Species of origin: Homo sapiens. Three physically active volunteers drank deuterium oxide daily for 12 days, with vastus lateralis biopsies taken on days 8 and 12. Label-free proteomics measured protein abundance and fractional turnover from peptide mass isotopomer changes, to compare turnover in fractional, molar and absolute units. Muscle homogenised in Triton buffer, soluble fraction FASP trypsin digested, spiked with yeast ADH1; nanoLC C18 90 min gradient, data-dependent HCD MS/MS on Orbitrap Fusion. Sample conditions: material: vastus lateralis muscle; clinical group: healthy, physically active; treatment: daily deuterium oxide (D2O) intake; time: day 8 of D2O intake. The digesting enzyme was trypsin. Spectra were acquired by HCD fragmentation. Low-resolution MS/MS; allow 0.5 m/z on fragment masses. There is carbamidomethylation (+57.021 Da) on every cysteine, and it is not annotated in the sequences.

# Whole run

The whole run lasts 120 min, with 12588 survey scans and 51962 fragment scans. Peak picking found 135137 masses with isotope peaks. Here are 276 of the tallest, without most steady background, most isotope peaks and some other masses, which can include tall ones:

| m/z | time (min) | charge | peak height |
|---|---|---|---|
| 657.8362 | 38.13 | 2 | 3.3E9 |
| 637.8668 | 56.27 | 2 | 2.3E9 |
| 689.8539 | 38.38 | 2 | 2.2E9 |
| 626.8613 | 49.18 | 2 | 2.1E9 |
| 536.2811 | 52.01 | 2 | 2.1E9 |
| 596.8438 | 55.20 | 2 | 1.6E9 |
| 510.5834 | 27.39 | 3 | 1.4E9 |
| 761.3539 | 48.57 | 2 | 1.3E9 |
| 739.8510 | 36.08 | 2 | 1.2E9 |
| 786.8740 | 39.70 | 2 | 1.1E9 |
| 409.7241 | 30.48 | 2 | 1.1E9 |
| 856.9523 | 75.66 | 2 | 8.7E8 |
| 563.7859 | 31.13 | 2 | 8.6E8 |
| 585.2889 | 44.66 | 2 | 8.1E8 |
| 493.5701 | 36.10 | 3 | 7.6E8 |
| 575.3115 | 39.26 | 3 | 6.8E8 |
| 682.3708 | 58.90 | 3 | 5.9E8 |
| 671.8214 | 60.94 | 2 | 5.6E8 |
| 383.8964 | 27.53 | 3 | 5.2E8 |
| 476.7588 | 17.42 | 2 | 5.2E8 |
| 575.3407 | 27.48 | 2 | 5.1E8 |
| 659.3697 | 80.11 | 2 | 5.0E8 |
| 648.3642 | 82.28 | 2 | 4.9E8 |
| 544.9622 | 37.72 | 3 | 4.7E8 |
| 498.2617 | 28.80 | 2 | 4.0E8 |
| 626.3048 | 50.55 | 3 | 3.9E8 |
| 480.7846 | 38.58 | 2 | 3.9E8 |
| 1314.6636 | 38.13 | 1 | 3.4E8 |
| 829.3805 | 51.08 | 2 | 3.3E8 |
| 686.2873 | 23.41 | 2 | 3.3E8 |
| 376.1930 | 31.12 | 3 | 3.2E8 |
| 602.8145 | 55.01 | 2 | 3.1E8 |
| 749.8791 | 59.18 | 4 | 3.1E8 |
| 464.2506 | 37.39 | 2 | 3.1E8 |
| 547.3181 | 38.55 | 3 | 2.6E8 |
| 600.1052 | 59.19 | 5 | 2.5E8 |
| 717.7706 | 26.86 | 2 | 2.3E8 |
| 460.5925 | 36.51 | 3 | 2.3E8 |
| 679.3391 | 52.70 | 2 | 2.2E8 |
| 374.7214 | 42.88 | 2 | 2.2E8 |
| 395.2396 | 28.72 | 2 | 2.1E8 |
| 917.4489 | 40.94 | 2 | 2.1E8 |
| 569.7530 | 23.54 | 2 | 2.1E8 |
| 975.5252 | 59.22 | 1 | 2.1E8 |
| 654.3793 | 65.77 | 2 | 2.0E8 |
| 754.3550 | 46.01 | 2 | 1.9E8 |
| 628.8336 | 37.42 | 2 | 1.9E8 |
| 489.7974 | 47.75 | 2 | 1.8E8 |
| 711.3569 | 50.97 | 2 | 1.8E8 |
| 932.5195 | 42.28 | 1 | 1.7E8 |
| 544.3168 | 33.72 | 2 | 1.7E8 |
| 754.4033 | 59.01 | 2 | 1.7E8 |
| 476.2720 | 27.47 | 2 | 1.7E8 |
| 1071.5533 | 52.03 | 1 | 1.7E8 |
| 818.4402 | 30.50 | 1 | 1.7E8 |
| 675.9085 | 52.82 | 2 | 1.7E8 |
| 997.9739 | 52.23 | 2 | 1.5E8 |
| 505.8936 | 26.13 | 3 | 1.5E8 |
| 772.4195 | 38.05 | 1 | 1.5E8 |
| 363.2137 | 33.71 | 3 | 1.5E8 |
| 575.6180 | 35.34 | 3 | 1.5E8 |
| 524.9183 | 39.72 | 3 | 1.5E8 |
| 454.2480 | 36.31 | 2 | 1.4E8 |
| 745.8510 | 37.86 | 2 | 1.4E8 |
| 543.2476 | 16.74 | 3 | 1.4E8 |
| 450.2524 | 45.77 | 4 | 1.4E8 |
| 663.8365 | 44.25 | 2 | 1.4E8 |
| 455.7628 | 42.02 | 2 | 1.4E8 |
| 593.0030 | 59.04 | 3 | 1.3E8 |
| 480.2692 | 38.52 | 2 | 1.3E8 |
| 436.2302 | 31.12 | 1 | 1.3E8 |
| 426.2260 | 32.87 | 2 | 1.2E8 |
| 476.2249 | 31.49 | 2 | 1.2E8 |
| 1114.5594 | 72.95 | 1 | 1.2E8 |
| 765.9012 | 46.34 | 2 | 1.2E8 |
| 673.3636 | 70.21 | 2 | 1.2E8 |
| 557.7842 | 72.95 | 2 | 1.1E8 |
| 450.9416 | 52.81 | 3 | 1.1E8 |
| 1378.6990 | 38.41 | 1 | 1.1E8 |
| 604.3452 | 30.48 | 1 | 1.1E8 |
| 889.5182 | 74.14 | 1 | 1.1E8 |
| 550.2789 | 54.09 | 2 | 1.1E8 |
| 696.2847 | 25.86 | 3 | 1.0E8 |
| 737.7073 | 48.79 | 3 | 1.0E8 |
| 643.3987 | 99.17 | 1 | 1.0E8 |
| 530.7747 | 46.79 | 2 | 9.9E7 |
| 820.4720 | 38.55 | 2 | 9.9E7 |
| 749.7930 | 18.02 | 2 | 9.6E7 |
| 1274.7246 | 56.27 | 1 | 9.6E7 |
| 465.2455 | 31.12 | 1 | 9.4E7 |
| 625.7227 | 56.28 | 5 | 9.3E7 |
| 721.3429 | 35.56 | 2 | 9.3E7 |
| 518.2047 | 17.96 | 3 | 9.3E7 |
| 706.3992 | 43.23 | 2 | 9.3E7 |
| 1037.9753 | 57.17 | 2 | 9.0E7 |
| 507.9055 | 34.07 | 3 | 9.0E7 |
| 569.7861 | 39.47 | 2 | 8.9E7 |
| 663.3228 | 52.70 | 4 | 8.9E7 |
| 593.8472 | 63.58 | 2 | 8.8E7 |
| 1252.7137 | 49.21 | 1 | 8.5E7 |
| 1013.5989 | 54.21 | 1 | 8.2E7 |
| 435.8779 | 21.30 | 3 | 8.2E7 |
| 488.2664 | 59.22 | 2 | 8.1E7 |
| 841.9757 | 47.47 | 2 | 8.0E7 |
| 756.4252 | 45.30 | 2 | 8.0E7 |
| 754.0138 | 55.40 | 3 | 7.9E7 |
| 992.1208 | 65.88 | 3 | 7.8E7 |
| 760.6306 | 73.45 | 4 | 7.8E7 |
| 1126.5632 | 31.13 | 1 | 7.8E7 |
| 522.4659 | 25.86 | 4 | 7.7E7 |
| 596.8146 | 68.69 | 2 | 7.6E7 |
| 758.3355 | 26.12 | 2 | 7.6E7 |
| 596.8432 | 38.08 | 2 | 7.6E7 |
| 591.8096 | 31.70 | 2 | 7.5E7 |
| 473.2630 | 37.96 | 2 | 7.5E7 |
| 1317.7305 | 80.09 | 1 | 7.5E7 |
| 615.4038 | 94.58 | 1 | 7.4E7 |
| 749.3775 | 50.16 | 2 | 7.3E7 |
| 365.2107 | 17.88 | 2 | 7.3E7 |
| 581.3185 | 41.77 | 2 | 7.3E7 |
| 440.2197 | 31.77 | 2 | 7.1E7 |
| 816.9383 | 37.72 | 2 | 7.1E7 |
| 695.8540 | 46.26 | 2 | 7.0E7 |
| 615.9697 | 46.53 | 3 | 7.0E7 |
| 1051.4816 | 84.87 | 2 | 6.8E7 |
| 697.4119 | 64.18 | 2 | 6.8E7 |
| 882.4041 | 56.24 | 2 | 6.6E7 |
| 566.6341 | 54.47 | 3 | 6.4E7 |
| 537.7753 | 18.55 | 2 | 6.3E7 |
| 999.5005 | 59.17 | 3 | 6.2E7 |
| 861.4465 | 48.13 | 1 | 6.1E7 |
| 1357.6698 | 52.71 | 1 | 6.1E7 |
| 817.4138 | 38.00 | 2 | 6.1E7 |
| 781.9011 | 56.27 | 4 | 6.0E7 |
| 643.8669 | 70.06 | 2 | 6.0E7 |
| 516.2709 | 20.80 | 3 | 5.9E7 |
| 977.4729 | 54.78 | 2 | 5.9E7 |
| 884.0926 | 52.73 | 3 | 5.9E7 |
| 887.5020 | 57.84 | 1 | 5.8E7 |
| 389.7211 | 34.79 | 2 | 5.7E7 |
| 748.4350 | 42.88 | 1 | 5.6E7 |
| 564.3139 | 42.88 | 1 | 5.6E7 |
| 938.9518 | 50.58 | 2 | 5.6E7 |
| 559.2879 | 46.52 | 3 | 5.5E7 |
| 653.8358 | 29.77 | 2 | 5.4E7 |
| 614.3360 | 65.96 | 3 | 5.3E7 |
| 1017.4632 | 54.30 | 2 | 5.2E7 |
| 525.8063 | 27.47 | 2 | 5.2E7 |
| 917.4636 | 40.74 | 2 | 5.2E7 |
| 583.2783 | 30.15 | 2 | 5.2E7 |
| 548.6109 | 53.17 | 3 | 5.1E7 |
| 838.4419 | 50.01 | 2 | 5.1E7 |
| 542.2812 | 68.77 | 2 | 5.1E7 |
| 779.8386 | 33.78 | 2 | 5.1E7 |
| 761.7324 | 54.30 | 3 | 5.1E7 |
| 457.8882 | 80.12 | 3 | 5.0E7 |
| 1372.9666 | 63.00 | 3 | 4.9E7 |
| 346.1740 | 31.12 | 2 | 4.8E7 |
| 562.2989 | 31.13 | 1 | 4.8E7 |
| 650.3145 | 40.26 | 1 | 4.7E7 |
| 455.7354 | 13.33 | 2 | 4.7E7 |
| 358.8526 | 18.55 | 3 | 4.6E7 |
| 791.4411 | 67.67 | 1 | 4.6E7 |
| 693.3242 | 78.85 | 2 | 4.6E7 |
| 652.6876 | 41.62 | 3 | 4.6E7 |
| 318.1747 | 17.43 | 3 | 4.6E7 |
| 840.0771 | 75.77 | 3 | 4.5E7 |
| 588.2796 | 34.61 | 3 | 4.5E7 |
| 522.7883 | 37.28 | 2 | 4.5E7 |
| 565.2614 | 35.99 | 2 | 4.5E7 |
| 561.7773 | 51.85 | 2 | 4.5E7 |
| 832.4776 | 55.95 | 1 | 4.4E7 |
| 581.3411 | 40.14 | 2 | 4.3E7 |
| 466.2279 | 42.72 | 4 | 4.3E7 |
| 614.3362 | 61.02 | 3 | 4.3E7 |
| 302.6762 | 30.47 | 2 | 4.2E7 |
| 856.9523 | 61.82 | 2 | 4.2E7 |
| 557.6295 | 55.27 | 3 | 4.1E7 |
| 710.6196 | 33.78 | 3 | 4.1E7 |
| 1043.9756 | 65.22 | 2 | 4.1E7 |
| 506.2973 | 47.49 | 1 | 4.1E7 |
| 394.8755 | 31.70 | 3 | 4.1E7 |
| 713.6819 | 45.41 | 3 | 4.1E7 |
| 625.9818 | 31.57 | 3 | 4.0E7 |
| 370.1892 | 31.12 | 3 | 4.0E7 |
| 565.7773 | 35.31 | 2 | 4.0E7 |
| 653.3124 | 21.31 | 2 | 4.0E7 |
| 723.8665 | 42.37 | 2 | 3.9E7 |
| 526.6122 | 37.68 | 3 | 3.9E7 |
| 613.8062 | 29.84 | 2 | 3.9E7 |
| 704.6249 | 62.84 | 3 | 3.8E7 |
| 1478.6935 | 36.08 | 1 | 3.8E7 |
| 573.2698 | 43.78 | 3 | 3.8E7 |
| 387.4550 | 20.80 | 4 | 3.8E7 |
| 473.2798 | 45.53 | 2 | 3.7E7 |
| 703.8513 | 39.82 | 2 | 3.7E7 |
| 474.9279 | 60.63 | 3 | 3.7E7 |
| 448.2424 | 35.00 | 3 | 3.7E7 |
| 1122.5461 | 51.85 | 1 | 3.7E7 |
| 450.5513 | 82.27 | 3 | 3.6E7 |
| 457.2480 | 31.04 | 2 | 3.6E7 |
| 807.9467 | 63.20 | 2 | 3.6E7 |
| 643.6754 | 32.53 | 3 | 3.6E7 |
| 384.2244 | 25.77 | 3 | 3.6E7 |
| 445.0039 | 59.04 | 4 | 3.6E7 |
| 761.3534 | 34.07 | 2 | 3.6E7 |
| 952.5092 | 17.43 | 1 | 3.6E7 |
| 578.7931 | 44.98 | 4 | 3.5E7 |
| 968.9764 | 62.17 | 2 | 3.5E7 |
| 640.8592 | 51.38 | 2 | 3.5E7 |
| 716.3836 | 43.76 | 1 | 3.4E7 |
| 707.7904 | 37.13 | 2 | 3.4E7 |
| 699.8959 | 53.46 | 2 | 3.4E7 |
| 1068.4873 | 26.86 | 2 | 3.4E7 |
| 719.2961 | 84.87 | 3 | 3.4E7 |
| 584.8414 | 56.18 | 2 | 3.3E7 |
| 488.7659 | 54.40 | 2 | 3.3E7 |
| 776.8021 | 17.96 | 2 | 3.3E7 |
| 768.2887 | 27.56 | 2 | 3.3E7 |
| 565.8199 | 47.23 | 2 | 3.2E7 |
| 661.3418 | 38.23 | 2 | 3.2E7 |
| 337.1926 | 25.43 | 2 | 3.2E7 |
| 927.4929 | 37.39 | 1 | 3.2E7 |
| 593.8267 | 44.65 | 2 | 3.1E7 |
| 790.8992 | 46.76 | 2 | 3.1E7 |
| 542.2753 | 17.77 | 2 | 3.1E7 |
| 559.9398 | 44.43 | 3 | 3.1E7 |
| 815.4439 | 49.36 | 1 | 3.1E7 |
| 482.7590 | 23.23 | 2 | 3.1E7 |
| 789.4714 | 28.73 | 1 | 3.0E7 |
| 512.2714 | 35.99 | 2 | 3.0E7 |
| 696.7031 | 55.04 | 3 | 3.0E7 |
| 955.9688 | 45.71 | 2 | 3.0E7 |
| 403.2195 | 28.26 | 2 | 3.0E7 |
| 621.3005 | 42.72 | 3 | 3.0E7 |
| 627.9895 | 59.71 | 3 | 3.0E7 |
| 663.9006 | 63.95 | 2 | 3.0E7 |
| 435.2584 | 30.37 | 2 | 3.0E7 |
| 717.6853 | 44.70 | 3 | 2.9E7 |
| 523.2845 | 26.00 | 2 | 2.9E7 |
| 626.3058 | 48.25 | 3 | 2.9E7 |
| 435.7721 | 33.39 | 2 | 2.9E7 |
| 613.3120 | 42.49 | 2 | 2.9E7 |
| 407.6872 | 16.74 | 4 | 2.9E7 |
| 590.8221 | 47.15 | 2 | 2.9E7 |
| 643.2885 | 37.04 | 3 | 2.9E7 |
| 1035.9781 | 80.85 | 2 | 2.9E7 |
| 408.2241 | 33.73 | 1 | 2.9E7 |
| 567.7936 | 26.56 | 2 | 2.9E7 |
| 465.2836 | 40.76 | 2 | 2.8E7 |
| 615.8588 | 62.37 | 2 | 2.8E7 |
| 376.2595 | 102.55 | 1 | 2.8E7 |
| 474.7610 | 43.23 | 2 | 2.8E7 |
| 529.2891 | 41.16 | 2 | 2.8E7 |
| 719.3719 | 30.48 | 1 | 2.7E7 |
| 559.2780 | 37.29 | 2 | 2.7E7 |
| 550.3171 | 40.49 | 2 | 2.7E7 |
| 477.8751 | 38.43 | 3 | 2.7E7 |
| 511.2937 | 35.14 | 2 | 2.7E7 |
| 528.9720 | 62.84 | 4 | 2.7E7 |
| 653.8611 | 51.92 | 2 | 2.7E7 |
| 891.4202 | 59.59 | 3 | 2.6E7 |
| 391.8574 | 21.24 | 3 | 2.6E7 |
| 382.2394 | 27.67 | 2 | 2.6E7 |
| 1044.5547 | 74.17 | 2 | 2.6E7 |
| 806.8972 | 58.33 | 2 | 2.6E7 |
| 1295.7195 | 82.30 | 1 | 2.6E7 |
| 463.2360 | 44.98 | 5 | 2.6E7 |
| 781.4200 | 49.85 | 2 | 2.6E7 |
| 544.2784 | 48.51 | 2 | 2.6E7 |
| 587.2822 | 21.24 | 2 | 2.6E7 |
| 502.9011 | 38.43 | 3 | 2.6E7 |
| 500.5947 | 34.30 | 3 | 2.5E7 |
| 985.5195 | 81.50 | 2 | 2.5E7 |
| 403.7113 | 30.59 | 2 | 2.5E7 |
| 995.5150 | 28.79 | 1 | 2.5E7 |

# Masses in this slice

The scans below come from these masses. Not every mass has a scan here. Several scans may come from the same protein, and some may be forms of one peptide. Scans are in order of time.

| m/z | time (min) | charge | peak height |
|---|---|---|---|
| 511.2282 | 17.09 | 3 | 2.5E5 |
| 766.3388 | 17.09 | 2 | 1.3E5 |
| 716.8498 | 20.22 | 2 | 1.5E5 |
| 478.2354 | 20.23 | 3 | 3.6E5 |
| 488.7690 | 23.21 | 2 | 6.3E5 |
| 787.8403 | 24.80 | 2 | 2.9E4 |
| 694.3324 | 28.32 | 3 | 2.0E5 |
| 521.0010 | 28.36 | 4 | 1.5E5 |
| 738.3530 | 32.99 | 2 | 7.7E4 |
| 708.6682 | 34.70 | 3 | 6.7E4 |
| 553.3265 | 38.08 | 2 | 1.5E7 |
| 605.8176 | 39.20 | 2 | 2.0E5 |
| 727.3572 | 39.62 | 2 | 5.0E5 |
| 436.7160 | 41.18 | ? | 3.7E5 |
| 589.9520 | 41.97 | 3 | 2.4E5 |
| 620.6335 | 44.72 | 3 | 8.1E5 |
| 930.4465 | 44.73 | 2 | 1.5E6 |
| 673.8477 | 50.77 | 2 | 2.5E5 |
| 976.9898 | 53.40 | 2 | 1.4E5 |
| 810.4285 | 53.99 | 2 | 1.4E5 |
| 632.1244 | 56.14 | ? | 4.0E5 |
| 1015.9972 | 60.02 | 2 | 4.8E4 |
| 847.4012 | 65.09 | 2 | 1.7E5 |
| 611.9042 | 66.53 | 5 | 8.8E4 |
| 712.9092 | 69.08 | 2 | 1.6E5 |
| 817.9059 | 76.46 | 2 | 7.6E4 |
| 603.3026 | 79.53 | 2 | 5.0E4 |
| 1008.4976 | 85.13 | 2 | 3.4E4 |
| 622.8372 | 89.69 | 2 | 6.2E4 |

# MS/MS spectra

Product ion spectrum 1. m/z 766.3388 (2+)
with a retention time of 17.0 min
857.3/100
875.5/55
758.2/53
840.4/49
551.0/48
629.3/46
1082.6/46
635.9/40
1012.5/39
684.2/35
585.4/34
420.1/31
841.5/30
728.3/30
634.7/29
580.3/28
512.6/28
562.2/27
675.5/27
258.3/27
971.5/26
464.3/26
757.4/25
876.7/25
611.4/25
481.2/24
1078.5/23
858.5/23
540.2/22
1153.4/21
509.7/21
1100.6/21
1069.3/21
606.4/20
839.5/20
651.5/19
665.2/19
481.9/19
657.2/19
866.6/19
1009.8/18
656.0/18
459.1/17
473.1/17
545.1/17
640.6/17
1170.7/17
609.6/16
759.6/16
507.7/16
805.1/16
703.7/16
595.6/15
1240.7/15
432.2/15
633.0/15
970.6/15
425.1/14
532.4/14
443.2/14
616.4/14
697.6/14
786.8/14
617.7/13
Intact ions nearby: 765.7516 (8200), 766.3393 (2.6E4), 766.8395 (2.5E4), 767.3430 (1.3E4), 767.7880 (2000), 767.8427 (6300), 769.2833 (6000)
Top hit: CEETHAELEASQK
Assignment confidence: confident
Lower-ranked matches: none found
Peaks accounted for: y5 = 562.2 | a5 or b11²⁺ = 629.3 | b5 = 657.2 | y6 = 675.5 | b6 = 728.3 | p-H2O²⁺ = 757.4 | p-NH3²⁺ = 758.2 | b7 = 857.3 | y8 = 875.5 | y8 M+1 = 876.7 | y9 = 1012.5

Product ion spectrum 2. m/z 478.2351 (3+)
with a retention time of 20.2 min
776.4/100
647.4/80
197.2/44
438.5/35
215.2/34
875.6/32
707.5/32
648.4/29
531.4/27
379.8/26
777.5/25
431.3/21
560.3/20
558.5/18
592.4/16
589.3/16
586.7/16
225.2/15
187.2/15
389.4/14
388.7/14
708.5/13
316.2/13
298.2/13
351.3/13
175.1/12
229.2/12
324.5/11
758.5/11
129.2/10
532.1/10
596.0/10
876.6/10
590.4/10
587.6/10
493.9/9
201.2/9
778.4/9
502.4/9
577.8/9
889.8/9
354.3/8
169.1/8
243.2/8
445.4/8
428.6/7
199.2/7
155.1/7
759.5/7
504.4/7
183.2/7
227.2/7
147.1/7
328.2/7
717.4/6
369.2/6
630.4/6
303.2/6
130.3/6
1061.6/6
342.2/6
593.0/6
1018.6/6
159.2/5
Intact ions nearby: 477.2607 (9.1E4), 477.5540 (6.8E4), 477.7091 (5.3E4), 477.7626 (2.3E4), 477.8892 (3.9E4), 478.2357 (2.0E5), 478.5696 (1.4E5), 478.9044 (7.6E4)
Top hit: ELEGEVESEQKR
Assignment confidence: confident
Lower-ranked matches: none found
Peaks accounted for: y1 = 175.1 | a2 = 215.2 | b2-H2O = 225.2 | b2 = 243.2 | y2 = 303.2 | y5²⁺ = 324.5 | y6-H2O²⁺ = 379.8 | y6²⁺ = 388.7 | y3 = 431.3 | y7²⁺ = 438.5 | y9²⁺ = 531.4 | y4 = 560.3 | y10²⁺ = 596.0 | y5 = 647.4 | y5 M+1 = 648.4 | y6 = 776.4 | y6 M+1 = 777.5 | y7 = 875.6 | y7 M+1 = 876.6 | y9 = 1061.6

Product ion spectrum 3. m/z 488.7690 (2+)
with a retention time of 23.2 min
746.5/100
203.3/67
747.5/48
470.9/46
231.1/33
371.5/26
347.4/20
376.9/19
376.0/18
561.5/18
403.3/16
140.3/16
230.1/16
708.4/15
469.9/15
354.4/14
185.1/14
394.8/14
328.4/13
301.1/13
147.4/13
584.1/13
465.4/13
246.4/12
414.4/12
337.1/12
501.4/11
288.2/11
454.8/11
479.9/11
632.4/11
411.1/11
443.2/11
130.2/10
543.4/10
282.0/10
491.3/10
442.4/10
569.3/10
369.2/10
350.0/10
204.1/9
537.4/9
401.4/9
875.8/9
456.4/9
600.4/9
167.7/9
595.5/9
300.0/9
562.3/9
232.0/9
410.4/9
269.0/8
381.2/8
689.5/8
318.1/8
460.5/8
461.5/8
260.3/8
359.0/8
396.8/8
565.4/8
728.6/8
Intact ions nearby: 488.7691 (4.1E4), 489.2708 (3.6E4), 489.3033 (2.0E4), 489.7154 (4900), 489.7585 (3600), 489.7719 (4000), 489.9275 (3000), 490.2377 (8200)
Top hit: TEGGATLTVK
Assignment confidence: confident
Lower-ranked matches: none found
Peaks accounted for: y1-NH3 = 130.2 | y1 = 147.4 | a2 = 203.3 | b2 = 231.1 | y2 = 246.4 | a3 = 260.3 | b3 = 288.2 | y3 = 347.4 | y4-H2O = 442.4 | y4 = 460.5 | p-H2O²⁺ = 479.9 | y5 = 561.5 | y6 = 632.4 | y7 = 689.5 | y8-H2O = 728.6 | y8 = 746.5 | y8 M+1 = 747.5 | y9 = 875.8

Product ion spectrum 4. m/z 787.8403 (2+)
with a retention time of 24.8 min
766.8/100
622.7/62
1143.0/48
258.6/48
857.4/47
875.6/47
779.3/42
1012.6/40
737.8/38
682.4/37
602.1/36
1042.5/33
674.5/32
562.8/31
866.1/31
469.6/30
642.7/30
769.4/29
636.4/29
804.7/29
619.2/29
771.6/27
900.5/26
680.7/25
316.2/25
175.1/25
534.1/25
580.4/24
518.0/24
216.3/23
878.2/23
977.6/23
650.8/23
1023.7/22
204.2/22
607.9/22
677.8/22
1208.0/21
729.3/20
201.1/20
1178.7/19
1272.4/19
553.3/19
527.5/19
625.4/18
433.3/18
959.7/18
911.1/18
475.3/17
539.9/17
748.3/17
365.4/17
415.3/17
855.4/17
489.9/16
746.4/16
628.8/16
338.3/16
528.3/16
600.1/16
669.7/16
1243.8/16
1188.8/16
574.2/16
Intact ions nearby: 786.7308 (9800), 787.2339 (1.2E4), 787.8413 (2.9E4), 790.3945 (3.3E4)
Compared with scan 1, this peptide measures about 43.00 Da heavier. The peaks in common include that scan's y8 and y9. Moved by the same mass: that scan's b6 to 771.6, b7 to 900.5.
Top hit: [Carbamyl]-CEETHAELEASQK
Assignment confidence: leaning
Lower-ranked matches: none found
Peaks accounted for: b1 = 204.2 | y6²⁺ = 338.3 | y4-H2O = 415.3 | y4 = 433.3 | b5-H2O = 682.4 | b6 = 771.6 | p-H2O²⁺ = 779.3 | y7 = 804.7 | y8 = 875.6 | b7 = 900.5 | y9 = 1012.6

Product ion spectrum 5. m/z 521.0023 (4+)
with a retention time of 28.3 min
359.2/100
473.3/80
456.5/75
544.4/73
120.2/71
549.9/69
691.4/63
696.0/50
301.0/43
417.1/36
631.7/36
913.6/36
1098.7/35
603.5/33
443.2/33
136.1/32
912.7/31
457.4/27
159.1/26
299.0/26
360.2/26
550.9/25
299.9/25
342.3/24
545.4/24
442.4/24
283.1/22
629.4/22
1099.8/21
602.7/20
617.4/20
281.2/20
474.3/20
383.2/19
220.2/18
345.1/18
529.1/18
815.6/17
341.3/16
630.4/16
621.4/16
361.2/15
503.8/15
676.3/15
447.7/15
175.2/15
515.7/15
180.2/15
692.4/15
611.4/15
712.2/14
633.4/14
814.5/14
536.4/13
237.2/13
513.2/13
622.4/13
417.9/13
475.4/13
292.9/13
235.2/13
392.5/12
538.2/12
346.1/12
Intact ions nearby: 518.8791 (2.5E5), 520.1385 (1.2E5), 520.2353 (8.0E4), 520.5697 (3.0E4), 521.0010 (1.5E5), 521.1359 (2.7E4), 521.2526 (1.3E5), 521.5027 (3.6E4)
Top hit: SVPHAHPATAEYEFANPSR
Assignment confidence: confident
Lower-ranked matches: none found
Peaks accounted for: immonium F = 120.2 | immonium Y = 136.1 | a2 = 159.1 | y1 = 175.2 | y3²⁺ = 180.2 | y4²⁺ = 237.2 | y3-H2O = 341.3 | y3-NH3 = 342.3 | y3 = 359.2 | y3 M+1 = 360.2 | y4 = 473.3 | y5 = 544.4 | y5 M+1 = 545.4 | b11²⁺ = 549.9 | b6-H2O = 611.4 | b6 = 629.4 | b12²⁺ = 631.7 | y6 = 691.4 | y6 M+1 = 692.4 | b13²⁺ = 696.0 | b11 = 1098.7 | b11 M+1 = 1099.8

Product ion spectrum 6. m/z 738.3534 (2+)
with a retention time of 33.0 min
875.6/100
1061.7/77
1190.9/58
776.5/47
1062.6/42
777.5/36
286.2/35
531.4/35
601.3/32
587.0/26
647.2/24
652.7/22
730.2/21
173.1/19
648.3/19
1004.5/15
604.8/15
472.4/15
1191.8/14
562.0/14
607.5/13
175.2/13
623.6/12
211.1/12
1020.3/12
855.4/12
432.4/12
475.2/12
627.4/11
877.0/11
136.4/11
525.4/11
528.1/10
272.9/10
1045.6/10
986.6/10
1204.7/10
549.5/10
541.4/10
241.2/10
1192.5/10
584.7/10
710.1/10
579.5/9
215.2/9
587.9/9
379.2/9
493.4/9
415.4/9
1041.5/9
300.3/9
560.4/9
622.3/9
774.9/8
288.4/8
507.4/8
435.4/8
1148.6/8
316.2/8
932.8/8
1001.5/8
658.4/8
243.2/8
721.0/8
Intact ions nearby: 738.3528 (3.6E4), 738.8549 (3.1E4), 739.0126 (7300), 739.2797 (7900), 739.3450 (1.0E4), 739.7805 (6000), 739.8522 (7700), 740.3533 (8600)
Compared with scan 2, this peptide measures about 43.01 Da heavier. Shared peaks include scan 2's y1, y4, y5, y6, y7, y9 and y9²⁺. Moved by the same mass: that scan's b2 to 286.2.
Top hit: [Carbamyl]-ELEGEVESEQKR
Assignment confidence: fairly confident
Lower-ranked matches: none found
Peaks accounted for: b1 = 173.1 | y1 = 175.2 | b2 = 286.2 | b3 = 415.4 | b4 = 472.4 | y9²⁺ = 531.4 | y4 = 560.4 | b5 = 601.3 | y5 = 647.2 | y11²⁺ = 652.7 | y6 = 776.5 | y7 = 875.6 | y8-H2O = 986.6 | y8 = 1004.5 | b9 = 1045.6 | y9 = 1061.7 | y9 M+1 = 1062.6 | y10 = 1190.9 | y10 M+1 = 1191.8

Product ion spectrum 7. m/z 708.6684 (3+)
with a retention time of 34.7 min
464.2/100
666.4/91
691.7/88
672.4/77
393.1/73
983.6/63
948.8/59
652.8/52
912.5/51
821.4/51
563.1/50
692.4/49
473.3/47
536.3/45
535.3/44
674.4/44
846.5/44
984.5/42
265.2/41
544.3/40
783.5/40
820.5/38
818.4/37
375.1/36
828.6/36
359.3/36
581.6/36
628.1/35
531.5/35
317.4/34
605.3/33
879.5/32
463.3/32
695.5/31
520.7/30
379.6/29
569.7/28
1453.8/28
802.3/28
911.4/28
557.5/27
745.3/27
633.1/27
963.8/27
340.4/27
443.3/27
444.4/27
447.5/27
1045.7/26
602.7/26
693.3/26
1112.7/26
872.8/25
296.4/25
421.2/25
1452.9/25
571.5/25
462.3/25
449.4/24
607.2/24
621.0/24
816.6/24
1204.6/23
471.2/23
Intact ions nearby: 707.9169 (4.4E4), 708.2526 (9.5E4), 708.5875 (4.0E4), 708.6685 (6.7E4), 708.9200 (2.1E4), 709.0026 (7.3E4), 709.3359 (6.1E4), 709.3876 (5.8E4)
Against scan 5, this peptide measures about 43.00 Da heavier. Shared peaks include that scan's y3, y4 and y5. Shifted by that mass, divided by the ion's charge: that scan's b6 to 672.4, b11²⁺ to 571.5, b12²⁺ to 652.8.
Top hit: [Carbamyl]-SVPHAHPATAEYEFANPSR
Assignment confidence: fairly confident
Lower-ranked matches: none found
Peaks accounted for: y3 = 359.3 | b9-H2O²⁺ = 462.3 | b4 = 464.2 | b9²⁺ = 471.2 | y4 = 473.3 | b5 = 535.3 | y5 = 544.3 | b11²⁺ = 571.5 | b12²⁺ = 652.8 | b6 = 672.4 | y7-H2O = 802.3 | y7 = 820.5 | y8 = 983.6 | y8 M+1 = 984.5 | y9 = 1112.7 | y13 = 1452.9

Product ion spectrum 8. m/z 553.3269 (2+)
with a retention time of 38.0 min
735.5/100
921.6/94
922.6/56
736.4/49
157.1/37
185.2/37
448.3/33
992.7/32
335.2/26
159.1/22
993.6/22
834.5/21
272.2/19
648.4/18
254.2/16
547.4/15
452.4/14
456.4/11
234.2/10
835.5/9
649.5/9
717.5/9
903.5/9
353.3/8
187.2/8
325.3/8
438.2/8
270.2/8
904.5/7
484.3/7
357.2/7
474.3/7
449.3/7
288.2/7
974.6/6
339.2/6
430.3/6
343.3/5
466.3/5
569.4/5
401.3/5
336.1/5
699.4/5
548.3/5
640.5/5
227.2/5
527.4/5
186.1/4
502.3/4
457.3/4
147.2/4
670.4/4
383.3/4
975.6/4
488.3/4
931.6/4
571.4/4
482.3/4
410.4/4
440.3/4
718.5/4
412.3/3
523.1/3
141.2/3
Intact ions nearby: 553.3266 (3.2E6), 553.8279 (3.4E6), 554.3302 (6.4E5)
Top hit: ALAPLRDPPR
Assignment confidence: fairly confident
Lower-ranked matches: none found
Peaks accounted for: a2 = 157.1 | b2 = 185.2 | y2-H2O = 254.2 | y2 = 272.2 | a4 = 325.3 | b4-H2O = 335.2 | b4 = 353.3 | b5-H2O = 448.3 | b5-H2O M+1 = 449.3 | y8-H2O²⁺ = 452.4 | y4 = 484.3 | y5 = 640.5 | b8 = 834.5 | b8 M+1 = 835.5 | y8-H2O or a9 = 903.5 | y8 = 921.6 | y8 M+1 = 922.6 | b9 = 931.6

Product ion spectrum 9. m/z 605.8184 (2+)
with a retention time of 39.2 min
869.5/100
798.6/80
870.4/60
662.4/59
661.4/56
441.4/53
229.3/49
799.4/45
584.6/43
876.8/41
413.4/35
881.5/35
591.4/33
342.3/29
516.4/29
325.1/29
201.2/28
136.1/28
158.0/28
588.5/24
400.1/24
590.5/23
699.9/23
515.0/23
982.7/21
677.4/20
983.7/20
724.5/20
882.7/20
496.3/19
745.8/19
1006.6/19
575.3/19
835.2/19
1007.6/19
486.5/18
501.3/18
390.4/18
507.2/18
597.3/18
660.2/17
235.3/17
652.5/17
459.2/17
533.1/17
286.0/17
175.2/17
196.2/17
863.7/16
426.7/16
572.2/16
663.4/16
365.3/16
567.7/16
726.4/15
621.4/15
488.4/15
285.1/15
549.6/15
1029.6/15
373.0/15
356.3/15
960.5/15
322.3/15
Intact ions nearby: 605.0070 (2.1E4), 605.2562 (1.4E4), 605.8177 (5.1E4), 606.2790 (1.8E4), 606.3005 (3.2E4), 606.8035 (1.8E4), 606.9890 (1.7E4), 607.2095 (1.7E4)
Top hit: [Carbamyl]-NALAHALQSSR
Assignment confidence: leaning
Lower-ranked matches: none found
Peaks accounted for: b1 = 158.0 | y1 = 175.2 | a2 = 201.2 | b2 = 229.3 | b3 = 342.3 | y7²⁺ = 400.1 | b4 = 413.4 | y5 = 590.5 | p-H2O²⁺ = 597.3 | b6 = 621.4 | y6 = 661.4 | y7 = 798.6 | y7 M+1 = 799.4 | y8 = 869.5 | y8 M+1 = 870.4 | y9 = 982.7

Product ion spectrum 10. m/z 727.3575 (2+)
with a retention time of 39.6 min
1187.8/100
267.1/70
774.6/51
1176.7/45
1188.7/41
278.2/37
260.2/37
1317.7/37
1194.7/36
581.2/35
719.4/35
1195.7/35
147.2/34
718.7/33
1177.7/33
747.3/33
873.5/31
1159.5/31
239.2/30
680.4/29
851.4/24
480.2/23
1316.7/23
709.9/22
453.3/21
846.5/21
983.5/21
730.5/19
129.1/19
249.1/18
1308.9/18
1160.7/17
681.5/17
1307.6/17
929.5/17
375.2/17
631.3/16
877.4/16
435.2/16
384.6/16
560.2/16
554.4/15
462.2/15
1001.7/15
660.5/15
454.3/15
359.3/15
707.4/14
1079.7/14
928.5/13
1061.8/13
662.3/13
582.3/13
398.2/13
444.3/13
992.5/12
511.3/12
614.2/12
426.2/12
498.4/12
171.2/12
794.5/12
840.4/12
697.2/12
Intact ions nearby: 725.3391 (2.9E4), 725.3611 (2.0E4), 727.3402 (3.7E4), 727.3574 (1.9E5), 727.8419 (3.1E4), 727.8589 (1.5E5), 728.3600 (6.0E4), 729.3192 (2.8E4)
Top hit: HEWQVNGLDDIK
Assignment confidence: confident
Lower-ranked matches: none found
Peaks accounted for: y1-H2O = 129.1 | y1 = 147.2 | a2 = 239.2 | b2-H2O = 249.1 | y2 = 260.2 | b2 = 267.1 | y3 = 375.2 | b7²⁺ = 426.2 | b3-H2O = 435.2 | b3 = 453.3 | b4 = 581.2 | b4 M+1 = 582.3 | y6 = 660.5 | b5-H2O = 662.3 | b5 = 680.4 | p-H2O²⁺ = 718.7 | y7 = 774.6 | b6 = 794.5 | b7 = 851.4 | y8 = 873.5 | y9 = 1001.7 | y10 = 1187.8 | y10 M+1 = 1188.7 | b10 = 1194.7 | b11 = 1307.6 | y11 = 1316.7

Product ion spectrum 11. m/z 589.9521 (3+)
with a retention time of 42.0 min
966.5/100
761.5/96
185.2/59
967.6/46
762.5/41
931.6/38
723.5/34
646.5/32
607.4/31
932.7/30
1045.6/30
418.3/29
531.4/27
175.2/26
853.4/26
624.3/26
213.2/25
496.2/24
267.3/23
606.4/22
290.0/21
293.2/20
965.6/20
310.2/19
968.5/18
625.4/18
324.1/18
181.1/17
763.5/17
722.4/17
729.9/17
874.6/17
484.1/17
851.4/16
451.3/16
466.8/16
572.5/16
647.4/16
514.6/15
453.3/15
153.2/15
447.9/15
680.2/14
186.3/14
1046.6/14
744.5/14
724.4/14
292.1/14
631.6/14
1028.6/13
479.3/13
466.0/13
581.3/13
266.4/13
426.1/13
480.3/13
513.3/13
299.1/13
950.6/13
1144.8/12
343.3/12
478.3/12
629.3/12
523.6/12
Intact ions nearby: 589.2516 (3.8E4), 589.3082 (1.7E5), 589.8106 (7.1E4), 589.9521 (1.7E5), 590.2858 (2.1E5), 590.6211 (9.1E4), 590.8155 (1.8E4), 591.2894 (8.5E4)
Top hit: [Carbamyl]-HEWQVNGLDDIKDR
Assignment confidence: fairly confident
Lower-ranked matches: none found
Peaks accounted for: a1 = 153.2 | y1 = 175.2 | b1 = 181.1 | y4²⁺ = 266.4 | b2 = 310.2 | y3 = 418.3 | b7²⁺ = 447.9 | b3 = 496.2 | y9²⁺ = 523.6 | y4 = 531.4 | b4-NH3 = 607.4 | b4 = 624.3 | y5 = 646.5 | y5 M+1 = 647.4 | b5 = 723.5 | b5 M+1 = 724.4 | y12²⁺ = 729.9 | y6-NH3 = 744.5 | y6 = 761.5 | y6 M+1 = 762.5 | y7 = 874.6 | y8 = 931.6 | y9-NH3 = 1028.6 | y9 = 1045.6 | y9 M+1 = 1046.6

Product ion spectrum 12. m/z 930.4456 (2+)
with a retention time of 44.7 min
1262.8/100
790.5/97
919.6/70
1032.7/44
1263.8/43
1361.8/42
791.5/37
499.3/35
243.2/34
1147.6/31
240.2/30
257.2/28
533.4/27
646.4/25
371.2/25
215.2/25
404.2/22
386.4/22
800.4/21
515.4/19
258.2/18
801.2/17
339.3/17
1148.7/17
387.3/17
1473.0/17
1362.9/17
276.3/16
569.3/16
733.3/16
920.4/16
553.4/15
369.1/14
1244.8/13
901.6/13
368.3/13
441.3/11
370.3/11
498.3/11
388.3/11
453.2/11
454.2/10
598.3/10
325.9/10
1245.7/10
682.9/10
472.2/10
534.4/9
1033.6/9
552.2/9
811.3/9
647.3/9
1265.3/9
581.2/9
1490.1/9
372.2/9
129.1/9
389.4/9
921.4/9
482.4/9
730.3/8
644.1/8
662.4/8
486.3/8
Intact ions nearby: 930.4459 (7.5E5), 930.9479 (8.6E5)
Top hit: LEQQVDDLEGSLEQEK
Assignment confidence: confident
Lower-ranked matches: none found
Peaks accounted for: y1-H2O = 129.1 | a2 = 215.2 | b2 = 243.2 | y2 = 276.3 | b3 = 371.2 | b3 M+1 = 372.2 | y3-H2O = 386.4 | y3 = 404.2 | b4-NH3 = 482.4 | b4 = 499.3 | y4-H2O = 515.4 | y4 = 533.4 | y4 M+1 = 534.4 | b5 = 598.3 | y5 = 646.4 | y5 M+1 = 647.3 | y6 = 733.3 | y7 = 790.5 | y7 M+1 = 791.5 | a7 = 800.4 | y8-H2O = 901.6 | y8 = 919.6 | y8 M+1 = 920.4 | y9 = 1032.7 | y9 M+1 = 1033.6 | y10 = 1147.6 | y10 M+1 = 1148.7 | y11 = 1262.8 | y11 M+1 = 1263.8 | y12 = 1361.8 | y12 M+1 = 1362.9

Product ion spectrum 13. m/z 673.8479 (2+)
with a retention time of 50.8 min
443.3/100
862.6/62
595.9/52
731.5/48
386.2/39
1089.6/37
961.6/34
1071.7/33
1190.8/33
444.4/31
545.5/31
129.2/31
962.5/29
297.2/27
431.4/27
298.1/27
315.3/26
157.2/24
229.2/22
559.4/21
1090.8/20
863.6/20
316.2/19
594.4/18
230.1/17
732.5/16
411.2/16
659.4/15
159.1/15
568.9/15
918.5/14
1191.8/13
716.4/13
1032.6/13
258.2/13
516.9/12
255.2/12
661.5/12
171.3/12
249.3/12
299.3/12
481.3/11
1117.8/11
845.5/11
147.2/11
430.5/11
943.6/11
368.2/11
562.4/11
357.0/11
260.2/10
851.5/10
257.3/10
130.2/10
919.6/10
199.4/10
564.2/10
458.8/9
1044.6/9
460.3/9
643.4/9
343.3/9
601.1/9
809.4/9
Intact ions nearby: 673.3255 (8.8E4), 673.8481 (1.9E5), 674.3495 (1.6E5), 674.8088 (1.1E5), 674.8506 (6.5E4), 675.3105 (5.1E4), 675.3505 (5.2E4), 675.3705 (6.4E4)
Top hit: [Carbamyl]-LTGAVMHYGNLK
Assignment confidence: fairly confident
Lower-ranked matches: none found
Peaks accounted for: a1 = 129.2 | y1 = 147.2 | b1 = 157.2 | b2 = 258.2 | y2 = 260.2 | b3-H2O = 297.2 | b3 = 315.3 | b4-H2O = 368.2 | b4 = 386.2 | y4 = 431.4 | y8²⁺ = 481.3 | y9²⁺ = 516.9 | y10²⁺ = 545.5 | y5 = 594.4 | y11²⁺ = 595.9 | y6 = 731.5 | y6 M+1 = 732.5 | y7-NH3 = 845.5 | y7 = 862.6 | y7 M+1 = 863.6 | y8 = 961.6 | y9 = 1032.6 | y10 = 1089.6 | y10 M+1 = 1090.8 | y11 = 1190.8 | y11 M+1 = 1191.8

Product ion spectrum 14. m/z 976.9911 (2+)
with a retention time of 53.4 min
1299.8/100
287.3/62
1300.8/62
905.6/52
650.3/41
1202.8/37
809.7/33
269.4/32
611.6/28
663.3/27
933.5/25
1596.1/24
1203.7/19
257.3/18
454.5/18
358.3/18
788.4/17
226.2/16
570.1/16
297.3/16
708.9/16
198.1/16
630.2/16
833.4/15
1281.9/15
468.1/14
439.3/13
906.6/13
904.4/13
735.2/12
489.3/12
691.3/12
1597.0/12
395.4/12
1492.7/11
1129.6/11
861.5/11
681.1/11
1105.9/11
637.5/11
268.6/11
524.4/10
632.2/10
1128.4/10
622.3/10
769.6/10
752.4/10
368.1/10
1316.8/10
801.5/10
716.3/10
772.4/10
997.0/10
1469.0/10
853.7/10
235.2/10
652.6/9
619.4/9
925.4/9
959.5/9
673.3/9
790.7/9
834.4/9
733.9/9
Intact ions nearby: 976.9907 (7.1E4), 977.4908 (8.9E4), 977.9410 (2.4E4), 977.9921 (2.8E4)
Top hit: [Carbamyl]-ATAAPAGAPPQPQDLEFTK
Assignment confidence: fairly confident
Lower-ranked matches: none found
Peaks accounted for: b2-H2O = 198.1 | b3-H2O = 269.4 | b3 = 287.3 | b4 = 358.3 | y3 = 395.4 | y4 = 524.4 | y5-H2O = 619.4 | y5 = 637.5 | y11²⁺ = 650.3 | y6 = 752.4 | b11-NH3 or y8-H2O = 959.5 | y9 = 1105.9 | y10 = 1202.8 | y10 M+1 = 1203.7 | y11 = 1299.8 | y11 M+1 = 1300.8 | b14 = 1316.8 | y15 = 1596.1 | y15 M+1 = 1597.0

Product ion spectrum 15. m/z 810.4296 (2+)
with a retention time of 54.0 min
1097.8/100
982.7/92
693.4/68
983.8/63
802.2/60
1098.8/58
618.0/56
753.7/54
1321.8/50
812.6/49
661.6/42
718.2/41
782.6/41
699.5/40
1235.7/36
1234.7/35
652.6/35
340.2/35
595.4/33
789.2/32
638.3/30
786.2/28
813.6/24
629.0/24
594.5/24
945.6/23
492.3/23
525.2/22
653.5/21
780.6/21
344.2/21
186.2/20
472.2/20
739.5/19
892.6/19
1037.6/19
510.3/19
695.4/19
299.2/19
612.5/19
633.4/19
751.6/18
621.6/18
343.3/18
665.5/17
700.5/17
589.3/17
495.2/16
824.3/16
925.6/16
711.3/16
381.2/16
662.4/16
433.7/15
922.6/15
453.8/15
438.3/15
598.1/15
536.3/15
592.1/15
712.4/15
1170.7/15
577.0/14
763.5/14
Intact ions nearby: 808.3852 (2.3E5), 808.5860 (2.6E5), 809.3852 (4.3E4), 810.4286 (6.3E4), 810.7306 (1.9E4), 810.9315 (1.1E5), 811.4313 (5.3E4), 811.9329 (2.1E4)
Top hit: [Carbamyl]-AALSHDGILNLEAPR
Assignment confidence: leaning
Lower-ranked matches: none found
Peaks accounted for: b2 = 186.2 | b3 = 299.2 | y3 = 343.3 | y4 = 472.2 | y11²⁺ = 618.0 | b6 = 638.3 | y12²⁺ = 661.6 | b7 = 695.4 | y6 = 699.5 | y6 M+1 = 700.5 | y13²⁺ = 718.2 | y14²⁺ = 753.7 | y7 = 812.6 | y7 M+1 = 813.6 | y8 = 925.6 | y9 = 982.7 | y9 M+1 = 983.8 | y10 = 1097.8 | y10 M+1 = 1098.8 | y11 = 1234.7 | y12 = 1321.8

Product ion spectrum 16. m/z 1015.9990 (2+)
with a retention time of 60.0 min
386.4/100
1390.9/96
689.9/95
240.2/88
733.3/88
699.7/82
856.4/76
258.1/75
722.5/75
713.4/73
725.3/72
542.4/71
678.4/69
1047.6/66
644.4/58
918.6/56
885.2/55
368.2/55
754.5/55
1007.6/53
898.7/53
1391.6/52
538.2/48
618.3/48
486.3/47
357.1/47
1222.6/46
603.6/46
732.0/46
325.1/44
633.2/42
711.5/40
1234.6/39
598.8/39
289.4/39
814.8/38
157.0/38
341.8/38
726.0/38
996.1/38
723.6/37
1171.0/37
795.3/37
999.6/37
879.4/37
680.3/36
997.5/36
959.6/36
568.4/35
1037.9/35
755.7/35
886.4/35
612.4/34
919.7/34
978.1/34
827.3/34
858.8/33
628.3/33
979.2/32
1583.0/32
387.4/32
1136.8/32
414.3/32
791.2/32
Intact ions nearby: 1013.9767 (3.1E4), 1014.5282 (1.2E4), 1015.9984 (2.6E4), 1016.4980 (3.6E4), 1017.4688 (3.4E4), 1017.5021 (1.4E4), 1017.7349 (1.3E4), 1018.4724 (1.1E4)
Top hit: [Carbamyl]-LEQQVDDLEGSLEQEKK
Assignment confidence: tentative
Lower-ranked matches: none found
Peaks accounted for: b1 = 157.0 | a2 = 258.1 | a3 = 386.4 | b3 = 414.3 | b4 = 542.4 | y8 = 918.6 | y8 M+1 = 919.7 | y9 = 1047.6 | y12 = 1390.9

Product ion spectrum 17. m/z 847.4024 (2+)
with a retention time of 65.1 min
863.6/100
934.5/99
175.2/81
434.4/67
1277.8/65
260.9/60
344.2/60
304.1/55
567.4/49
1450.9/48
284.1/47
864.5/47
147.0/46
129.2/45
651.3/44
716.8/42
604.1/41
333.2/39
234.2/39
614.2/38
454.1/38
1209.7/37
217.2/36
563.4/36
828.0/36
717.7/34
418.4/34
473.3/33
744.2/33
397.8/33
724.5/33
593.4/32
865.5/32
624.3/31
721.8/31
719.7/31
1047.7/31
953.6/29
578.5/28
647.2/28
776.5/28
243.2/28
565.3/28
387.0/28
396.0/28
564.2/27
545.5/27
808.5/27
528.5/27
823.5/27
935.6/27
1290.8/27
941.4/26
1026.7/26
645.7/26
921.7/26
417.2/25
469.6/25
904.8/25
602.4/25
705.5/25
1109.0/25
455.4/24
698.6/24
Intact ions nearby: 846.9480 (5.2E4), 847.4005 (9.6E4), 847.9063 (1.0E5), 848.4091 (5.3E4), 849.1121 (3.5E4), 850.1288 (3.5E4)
Top hit: [Carbamyl]-MEIDDLASNVETVSK
Assignment confidence: fairly confident
Lower-ranked matches: none found
Peaks accounted for: y1-H2O = 129.2 | y1 or a1 = 147.0 | b1 = 175.2 | y2 = 234.2 | b2 = 304.1 | y3 = 333.2 | b3 = 417.2 | y4 = 434.4 | y5-H2O = 545.5 | y5 = 563.4 | b5 = 647.2 | y7 = 776.5 | y8 = 863.6 | y8 M+1 = 864.5 | y9 = 934.5 | y9 M+1 = 935.6 | y10 = 1047.7 | y12 = 1277.8

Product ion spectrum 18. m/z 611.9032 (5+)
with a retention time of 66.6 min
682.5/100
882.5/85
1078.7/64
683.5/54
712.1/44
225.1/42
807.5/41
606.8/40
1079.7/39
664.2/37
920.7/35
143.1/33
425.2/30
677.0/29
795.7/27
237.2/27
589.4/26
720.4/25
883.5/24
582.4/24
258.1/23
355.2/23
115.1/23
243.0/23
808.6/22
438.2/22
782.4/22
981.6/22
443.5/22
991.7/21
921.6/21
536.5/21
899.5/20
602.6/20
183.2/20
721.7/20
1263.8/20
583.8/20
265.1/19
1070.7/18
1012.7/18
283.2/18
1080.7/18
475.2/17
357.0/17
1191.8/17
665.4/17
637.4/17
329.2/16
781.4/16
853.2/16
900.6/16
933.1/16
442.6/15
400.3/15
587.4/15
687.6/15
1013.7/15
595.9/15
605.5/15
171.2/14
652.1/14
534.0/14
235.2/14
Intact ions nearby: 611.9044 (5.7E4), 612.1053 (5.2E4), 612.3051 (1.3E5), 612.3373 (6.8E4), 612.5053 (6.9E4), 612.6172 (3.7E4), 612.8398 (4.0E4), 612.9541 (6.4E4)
Top hit: unassigned

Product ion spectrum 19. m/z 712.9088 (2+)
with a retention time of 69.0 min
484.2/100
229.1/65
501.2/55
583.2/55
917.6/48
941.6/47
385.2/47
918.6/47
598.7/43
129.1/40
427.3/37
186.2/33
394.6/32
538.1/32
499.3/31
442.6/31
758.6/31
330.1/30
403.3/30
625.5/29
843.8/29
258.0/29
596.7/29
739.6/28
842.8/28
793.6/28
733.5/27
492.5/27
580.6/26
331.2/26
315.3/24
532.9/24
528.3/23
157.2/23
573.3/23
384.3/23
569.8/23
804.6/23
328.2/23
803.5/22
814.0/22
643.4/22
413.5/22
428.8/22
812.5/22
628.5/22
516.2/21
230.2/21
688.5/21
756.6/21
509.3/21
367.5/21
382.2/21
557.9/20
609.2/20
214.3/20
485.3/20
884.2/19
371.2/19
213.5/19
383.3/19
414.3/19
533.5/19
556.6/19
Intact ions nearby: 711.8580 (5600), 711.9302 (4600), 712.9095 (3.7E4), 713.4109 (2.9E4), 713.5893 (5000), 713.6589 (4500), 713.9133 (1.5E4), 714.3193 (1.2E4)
Top hit: [Carbamyl]-LGGNVVVSLEGKPL
Assignment confidence: fairly confident
Lower-ranked matches: none found
Peaks accounted for: a1 = 129.1 | b1 = 157.2 | a2 = 186.2 | y2 = 229.1 | b4 = 385.2 | y4 = 414.3 | b5 = 484.2 | b5 M+1 = 485.3 | b6 = 583.2 | y9 = 941.6

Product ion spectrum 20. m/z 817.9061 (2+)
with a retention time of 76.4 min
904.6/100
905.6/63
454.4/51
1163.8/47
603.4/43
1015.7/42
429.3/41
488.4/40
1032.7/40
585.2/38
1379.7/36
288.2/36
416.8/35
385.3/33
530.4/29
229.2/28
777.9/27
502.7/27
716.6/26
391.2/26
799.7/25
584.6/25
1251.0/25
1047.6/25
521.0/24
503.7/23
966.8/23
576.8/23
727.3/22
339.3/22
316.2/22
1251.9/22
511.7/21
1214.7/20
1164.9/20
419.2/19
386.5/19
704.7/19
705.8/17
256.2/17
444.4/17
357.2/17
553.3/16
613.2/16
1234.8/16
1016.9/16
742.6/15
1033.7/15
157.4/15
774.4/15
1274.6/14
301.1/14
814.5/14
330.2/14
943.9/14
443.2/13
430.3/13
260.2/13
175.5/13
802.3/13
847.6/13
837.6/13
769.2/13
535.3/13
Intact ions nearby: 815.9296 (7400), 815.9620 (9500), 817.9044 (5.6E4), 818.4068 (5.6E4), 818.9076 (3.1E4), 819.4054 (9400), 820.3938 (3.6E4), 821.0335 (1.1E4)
Top hit: [Carbamyl]-IVESMQSTLDAEIR
Assignment confidence: fairly confident
Lower-ranked matches: none found
Peaks accounted for: b1 = 157.4 | y1 = 175.5 | b2 = 256.2 | y2 = 288.2 | a3 = 357.2 | b3 = 385.3 | a4 = 444.4 | b4-H2O = 454.4 | y4 = 488.4 | y5 or b5 = 603.4 | y6 = 716.6 | y8 = 904.6 | y8 M+1 = 905.6 | b9-NH3 or y9-NH3 = 1015.7 | y9 = 1032.7 | y9 M+1 = 1033.7 | y10 = 1163.8 | y10 M+1 = 1164.9 | y11 = 1251.0 | y11 M+1 = 1251.9 | y12 = 1379.7

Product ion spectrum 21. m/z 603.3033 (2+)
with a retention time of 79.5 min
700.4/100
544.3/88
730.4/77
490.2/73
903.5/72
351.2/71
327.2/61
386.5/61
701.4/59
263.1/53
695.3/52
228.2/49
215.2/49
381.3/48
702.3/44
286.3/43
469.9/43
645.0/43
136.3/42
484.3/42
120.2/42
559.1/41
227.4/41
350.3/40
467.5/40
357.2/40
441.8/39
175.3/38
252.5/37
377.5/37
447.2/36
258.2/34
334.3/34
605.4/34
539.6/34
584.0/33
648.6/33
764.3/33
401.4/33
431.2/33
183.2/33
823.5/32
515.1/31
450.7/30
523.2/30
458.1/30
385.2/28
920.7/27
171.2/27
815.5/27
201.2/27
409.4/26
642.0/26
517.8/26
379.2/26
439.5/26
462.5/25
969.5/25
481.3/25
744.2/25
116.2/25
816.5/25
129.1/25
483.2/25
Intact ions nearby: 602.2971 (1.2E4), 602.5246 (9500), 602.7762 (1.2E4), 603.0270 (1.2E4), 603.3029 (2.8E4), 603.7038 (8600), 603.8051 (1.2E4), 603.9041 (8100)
Top hit: none found

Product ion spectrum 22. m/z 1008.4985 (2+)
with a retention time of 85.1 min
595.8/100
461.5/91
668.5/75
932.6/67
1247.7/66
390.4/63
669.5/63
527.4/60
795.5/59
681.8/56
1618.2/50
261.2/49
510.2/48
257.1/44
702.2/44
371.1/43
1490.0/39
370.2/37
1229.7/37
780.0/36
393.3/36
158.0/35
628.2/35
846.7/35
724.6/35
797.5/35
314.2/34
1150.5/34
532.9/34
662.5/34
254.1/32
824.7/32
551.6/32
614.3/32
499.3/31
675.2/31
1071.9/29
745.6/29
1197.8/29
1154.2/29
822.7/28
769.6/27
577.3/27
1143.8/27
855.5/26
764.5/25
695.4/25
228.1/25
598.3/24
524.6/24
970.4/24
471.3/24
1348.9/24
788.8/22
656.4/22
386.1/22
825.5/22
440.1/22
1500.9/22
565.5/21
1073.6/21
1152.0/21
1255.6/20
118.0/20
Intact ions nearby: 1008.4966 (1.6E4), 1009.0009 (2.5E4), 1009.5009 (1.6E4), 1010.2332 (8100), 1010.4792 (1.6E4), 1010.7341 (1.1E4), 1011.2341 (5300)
Top hit: [Carbamyl]-NLQQEISDLTEQIAEGGK
Assignment confidence: leaning
Lower-ranked matches: none found
Peaks accounted for: b1 = 158.0 | y3 = 261.2 | y4 = 390.4 | y5 = 461.5 | b4 = 527.4 | b5 = 656.4 | y7 = 702.2 | y14²⁺ = 745.6 | b6 = 769.6 | y9 = 932.6 | y12 = 1247.7 | y14 = 1490.0

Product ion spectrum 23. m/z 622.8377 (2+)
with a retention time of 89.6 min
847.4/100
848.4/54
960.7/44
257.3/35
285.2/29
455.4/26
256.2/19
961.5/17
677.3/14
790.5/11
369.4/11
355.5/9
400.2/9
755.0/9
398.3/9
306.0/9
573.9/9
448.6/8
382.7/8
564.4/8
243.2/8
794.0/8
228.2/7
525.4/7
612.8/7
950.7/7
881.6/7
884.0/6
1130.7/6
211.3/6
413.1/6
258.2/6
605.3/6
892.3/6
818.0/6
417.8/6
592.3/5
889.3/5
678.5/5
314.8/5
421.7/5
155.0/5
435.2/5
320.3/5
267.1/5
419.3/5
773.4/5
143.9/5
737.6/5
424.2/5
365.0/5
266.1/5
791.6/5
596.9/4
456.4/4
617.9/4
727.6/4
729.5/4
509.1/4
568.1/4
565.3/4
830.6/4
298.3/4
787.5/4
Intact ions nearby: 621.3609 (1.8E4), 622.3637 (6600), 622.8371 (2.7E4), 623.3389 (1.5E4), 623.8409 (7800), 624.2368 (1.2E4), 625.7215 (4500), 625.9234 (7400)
Top hit: [Carbamyl]-AGLLGLLEEMR
Assignment confidence: fairly confident
Lower-ranked matches: none found
Peaks accounted for: a3 = 257.3 | b3-H2O = 267.1 | b3 = 285.2 | y2 = 306.0 | b4 = 398.3 | y3 = 435.2 | b5 = 455.4 | b5 M+1 = 456.4 | y4 = 564.4 | y5 = 677.3 | y5 M+1 = 678.5 | y6-NH3 = 773.4 | y6 = 790.5 | y6 M+1 = 791.6 | y7 = 847.4 | y7 M+1 = 848.4 | y8 = 960.7 | y8 M+1 = 961.5 | y10 = 1130.7

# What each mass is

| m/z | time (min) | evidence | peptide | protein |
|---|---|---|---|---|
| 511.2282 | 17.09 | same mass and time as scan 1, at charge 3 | CEETHAELEASQK | MYH2 (or a close relative) |
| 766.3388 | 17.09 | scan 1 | CEETHAELEASQK | MYH2 (or a close relative) |
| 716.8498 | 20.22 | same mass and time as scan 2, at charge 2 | ELEGEVESEQKR | MYH2 (or a close relative) |
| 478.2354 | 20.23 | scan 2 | ELEGEVESEQKR | MYH2 (or a close relative) |
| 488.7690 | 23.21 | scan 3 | TEGGATLTVK | MYH2 |
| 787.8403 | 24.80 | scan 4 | [Carbamyl]-CEETHAELEASQK (uncertain) | MYH2 (or a close relative), if the peptide is right |
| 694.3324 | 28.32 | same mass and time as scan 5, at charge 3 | SVPHAHPATAEYEFANPSR | HSPB2 |
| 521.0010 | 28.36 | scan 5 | SVPHAHPATAEYEFANPSR | HSPB2 |
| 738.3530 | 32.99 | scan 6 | [Carbamyl]-ELEGEVESEQKR | MYH2 (or a close relative) |
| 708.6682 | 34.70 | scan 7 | [Carbamyl]-SVPHAHPATAEYEFANPSR | HSPB2 |
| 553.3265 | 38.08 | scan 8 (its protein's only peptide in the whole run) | ALAPLRDPPR | TRIM11 (rests on one peptide) |
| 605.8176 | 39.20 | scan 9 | [Carbamyl]-NALAHALQSSR (uncertain) | MYH2 (or a close relative), if the peptide is right |
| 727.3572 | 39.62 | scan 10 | HEWQVNGLDDIK | CFL2 |
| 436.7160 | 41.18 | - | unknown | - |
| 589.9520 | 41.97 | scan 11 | [Carbamyl]-HEWQVNGLDDIKDR | CFL2 |
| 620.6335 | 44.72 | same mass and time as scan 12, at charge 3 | LEQQVDDLEGSLEQEK | MYH2 (or a close relative) |
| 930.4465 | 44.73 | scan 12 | LEQQVDDLEGSLEQEK | MYH2 (or a close relative) |
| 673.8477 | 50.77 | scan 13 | [Carbamyl]-LTGAVMHYGNLK | MYH2 |
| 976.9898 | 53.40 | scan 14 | [Carbamyl]-ATAAPAGAPPQPQDLEFTK | UQCRC2 |
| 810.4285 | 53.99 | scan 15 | [Carbamyl]-AALSHDGILNLEAPR (uncertain) | HSPB2, if the peptide is right |
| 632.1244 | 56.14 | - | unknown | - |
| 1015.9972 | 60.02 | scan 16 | [Carbamyl]-LEQQVDDLEGSLEQEKK (only a guess) | MYH2 (or a close relative), if the peptide is right |
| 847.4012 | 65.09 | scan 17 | [Carbamyl]-MEIDDLASNVETVSK | MYH2 |
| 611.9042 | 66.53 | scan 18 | unknown | - |
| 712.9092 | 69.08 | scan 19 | [Carbamyl]-LGGNVVVSLEGKPL | CFL2 |
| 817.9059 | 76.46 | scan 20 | [Carbamyl]-IVESMQSTLDAEIR | MYH2 (or a close relative) |
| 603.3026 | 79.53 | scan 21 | unknown | - |
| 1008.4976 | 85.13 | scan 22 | [Carbamyl]-NLQQEISDLTEQIAEGGK (uncertain) | MYH2 (or a close relative), if the peptide is right |
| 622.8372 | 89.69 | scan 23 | [Carbamyl]-AGLLGLLEEMR | MYH2 (or a close relative) |

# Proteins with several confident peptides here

- Scans 1, 2, 3, 6, 12, 13, 17, 20 and 23: 8 peptides of Myosin-2 (MYH2, Q9UKX2). These scans cover residues 64-73, 355-366, 773-783, 1033-1048, 1232-1246, 1466-1478, 1599-1612 and 1827-1838 of its 1941 residues. 5 of the peptides could also come from a close relative. Scans 4, 9, 16 and 22 may belong here too.
- Scans 10, 11 and 19: 3 peptides of Cofilin-2 (CFL2, Q9Y281). These scans cover residues 133-146 and 153-166 of its 166 residues.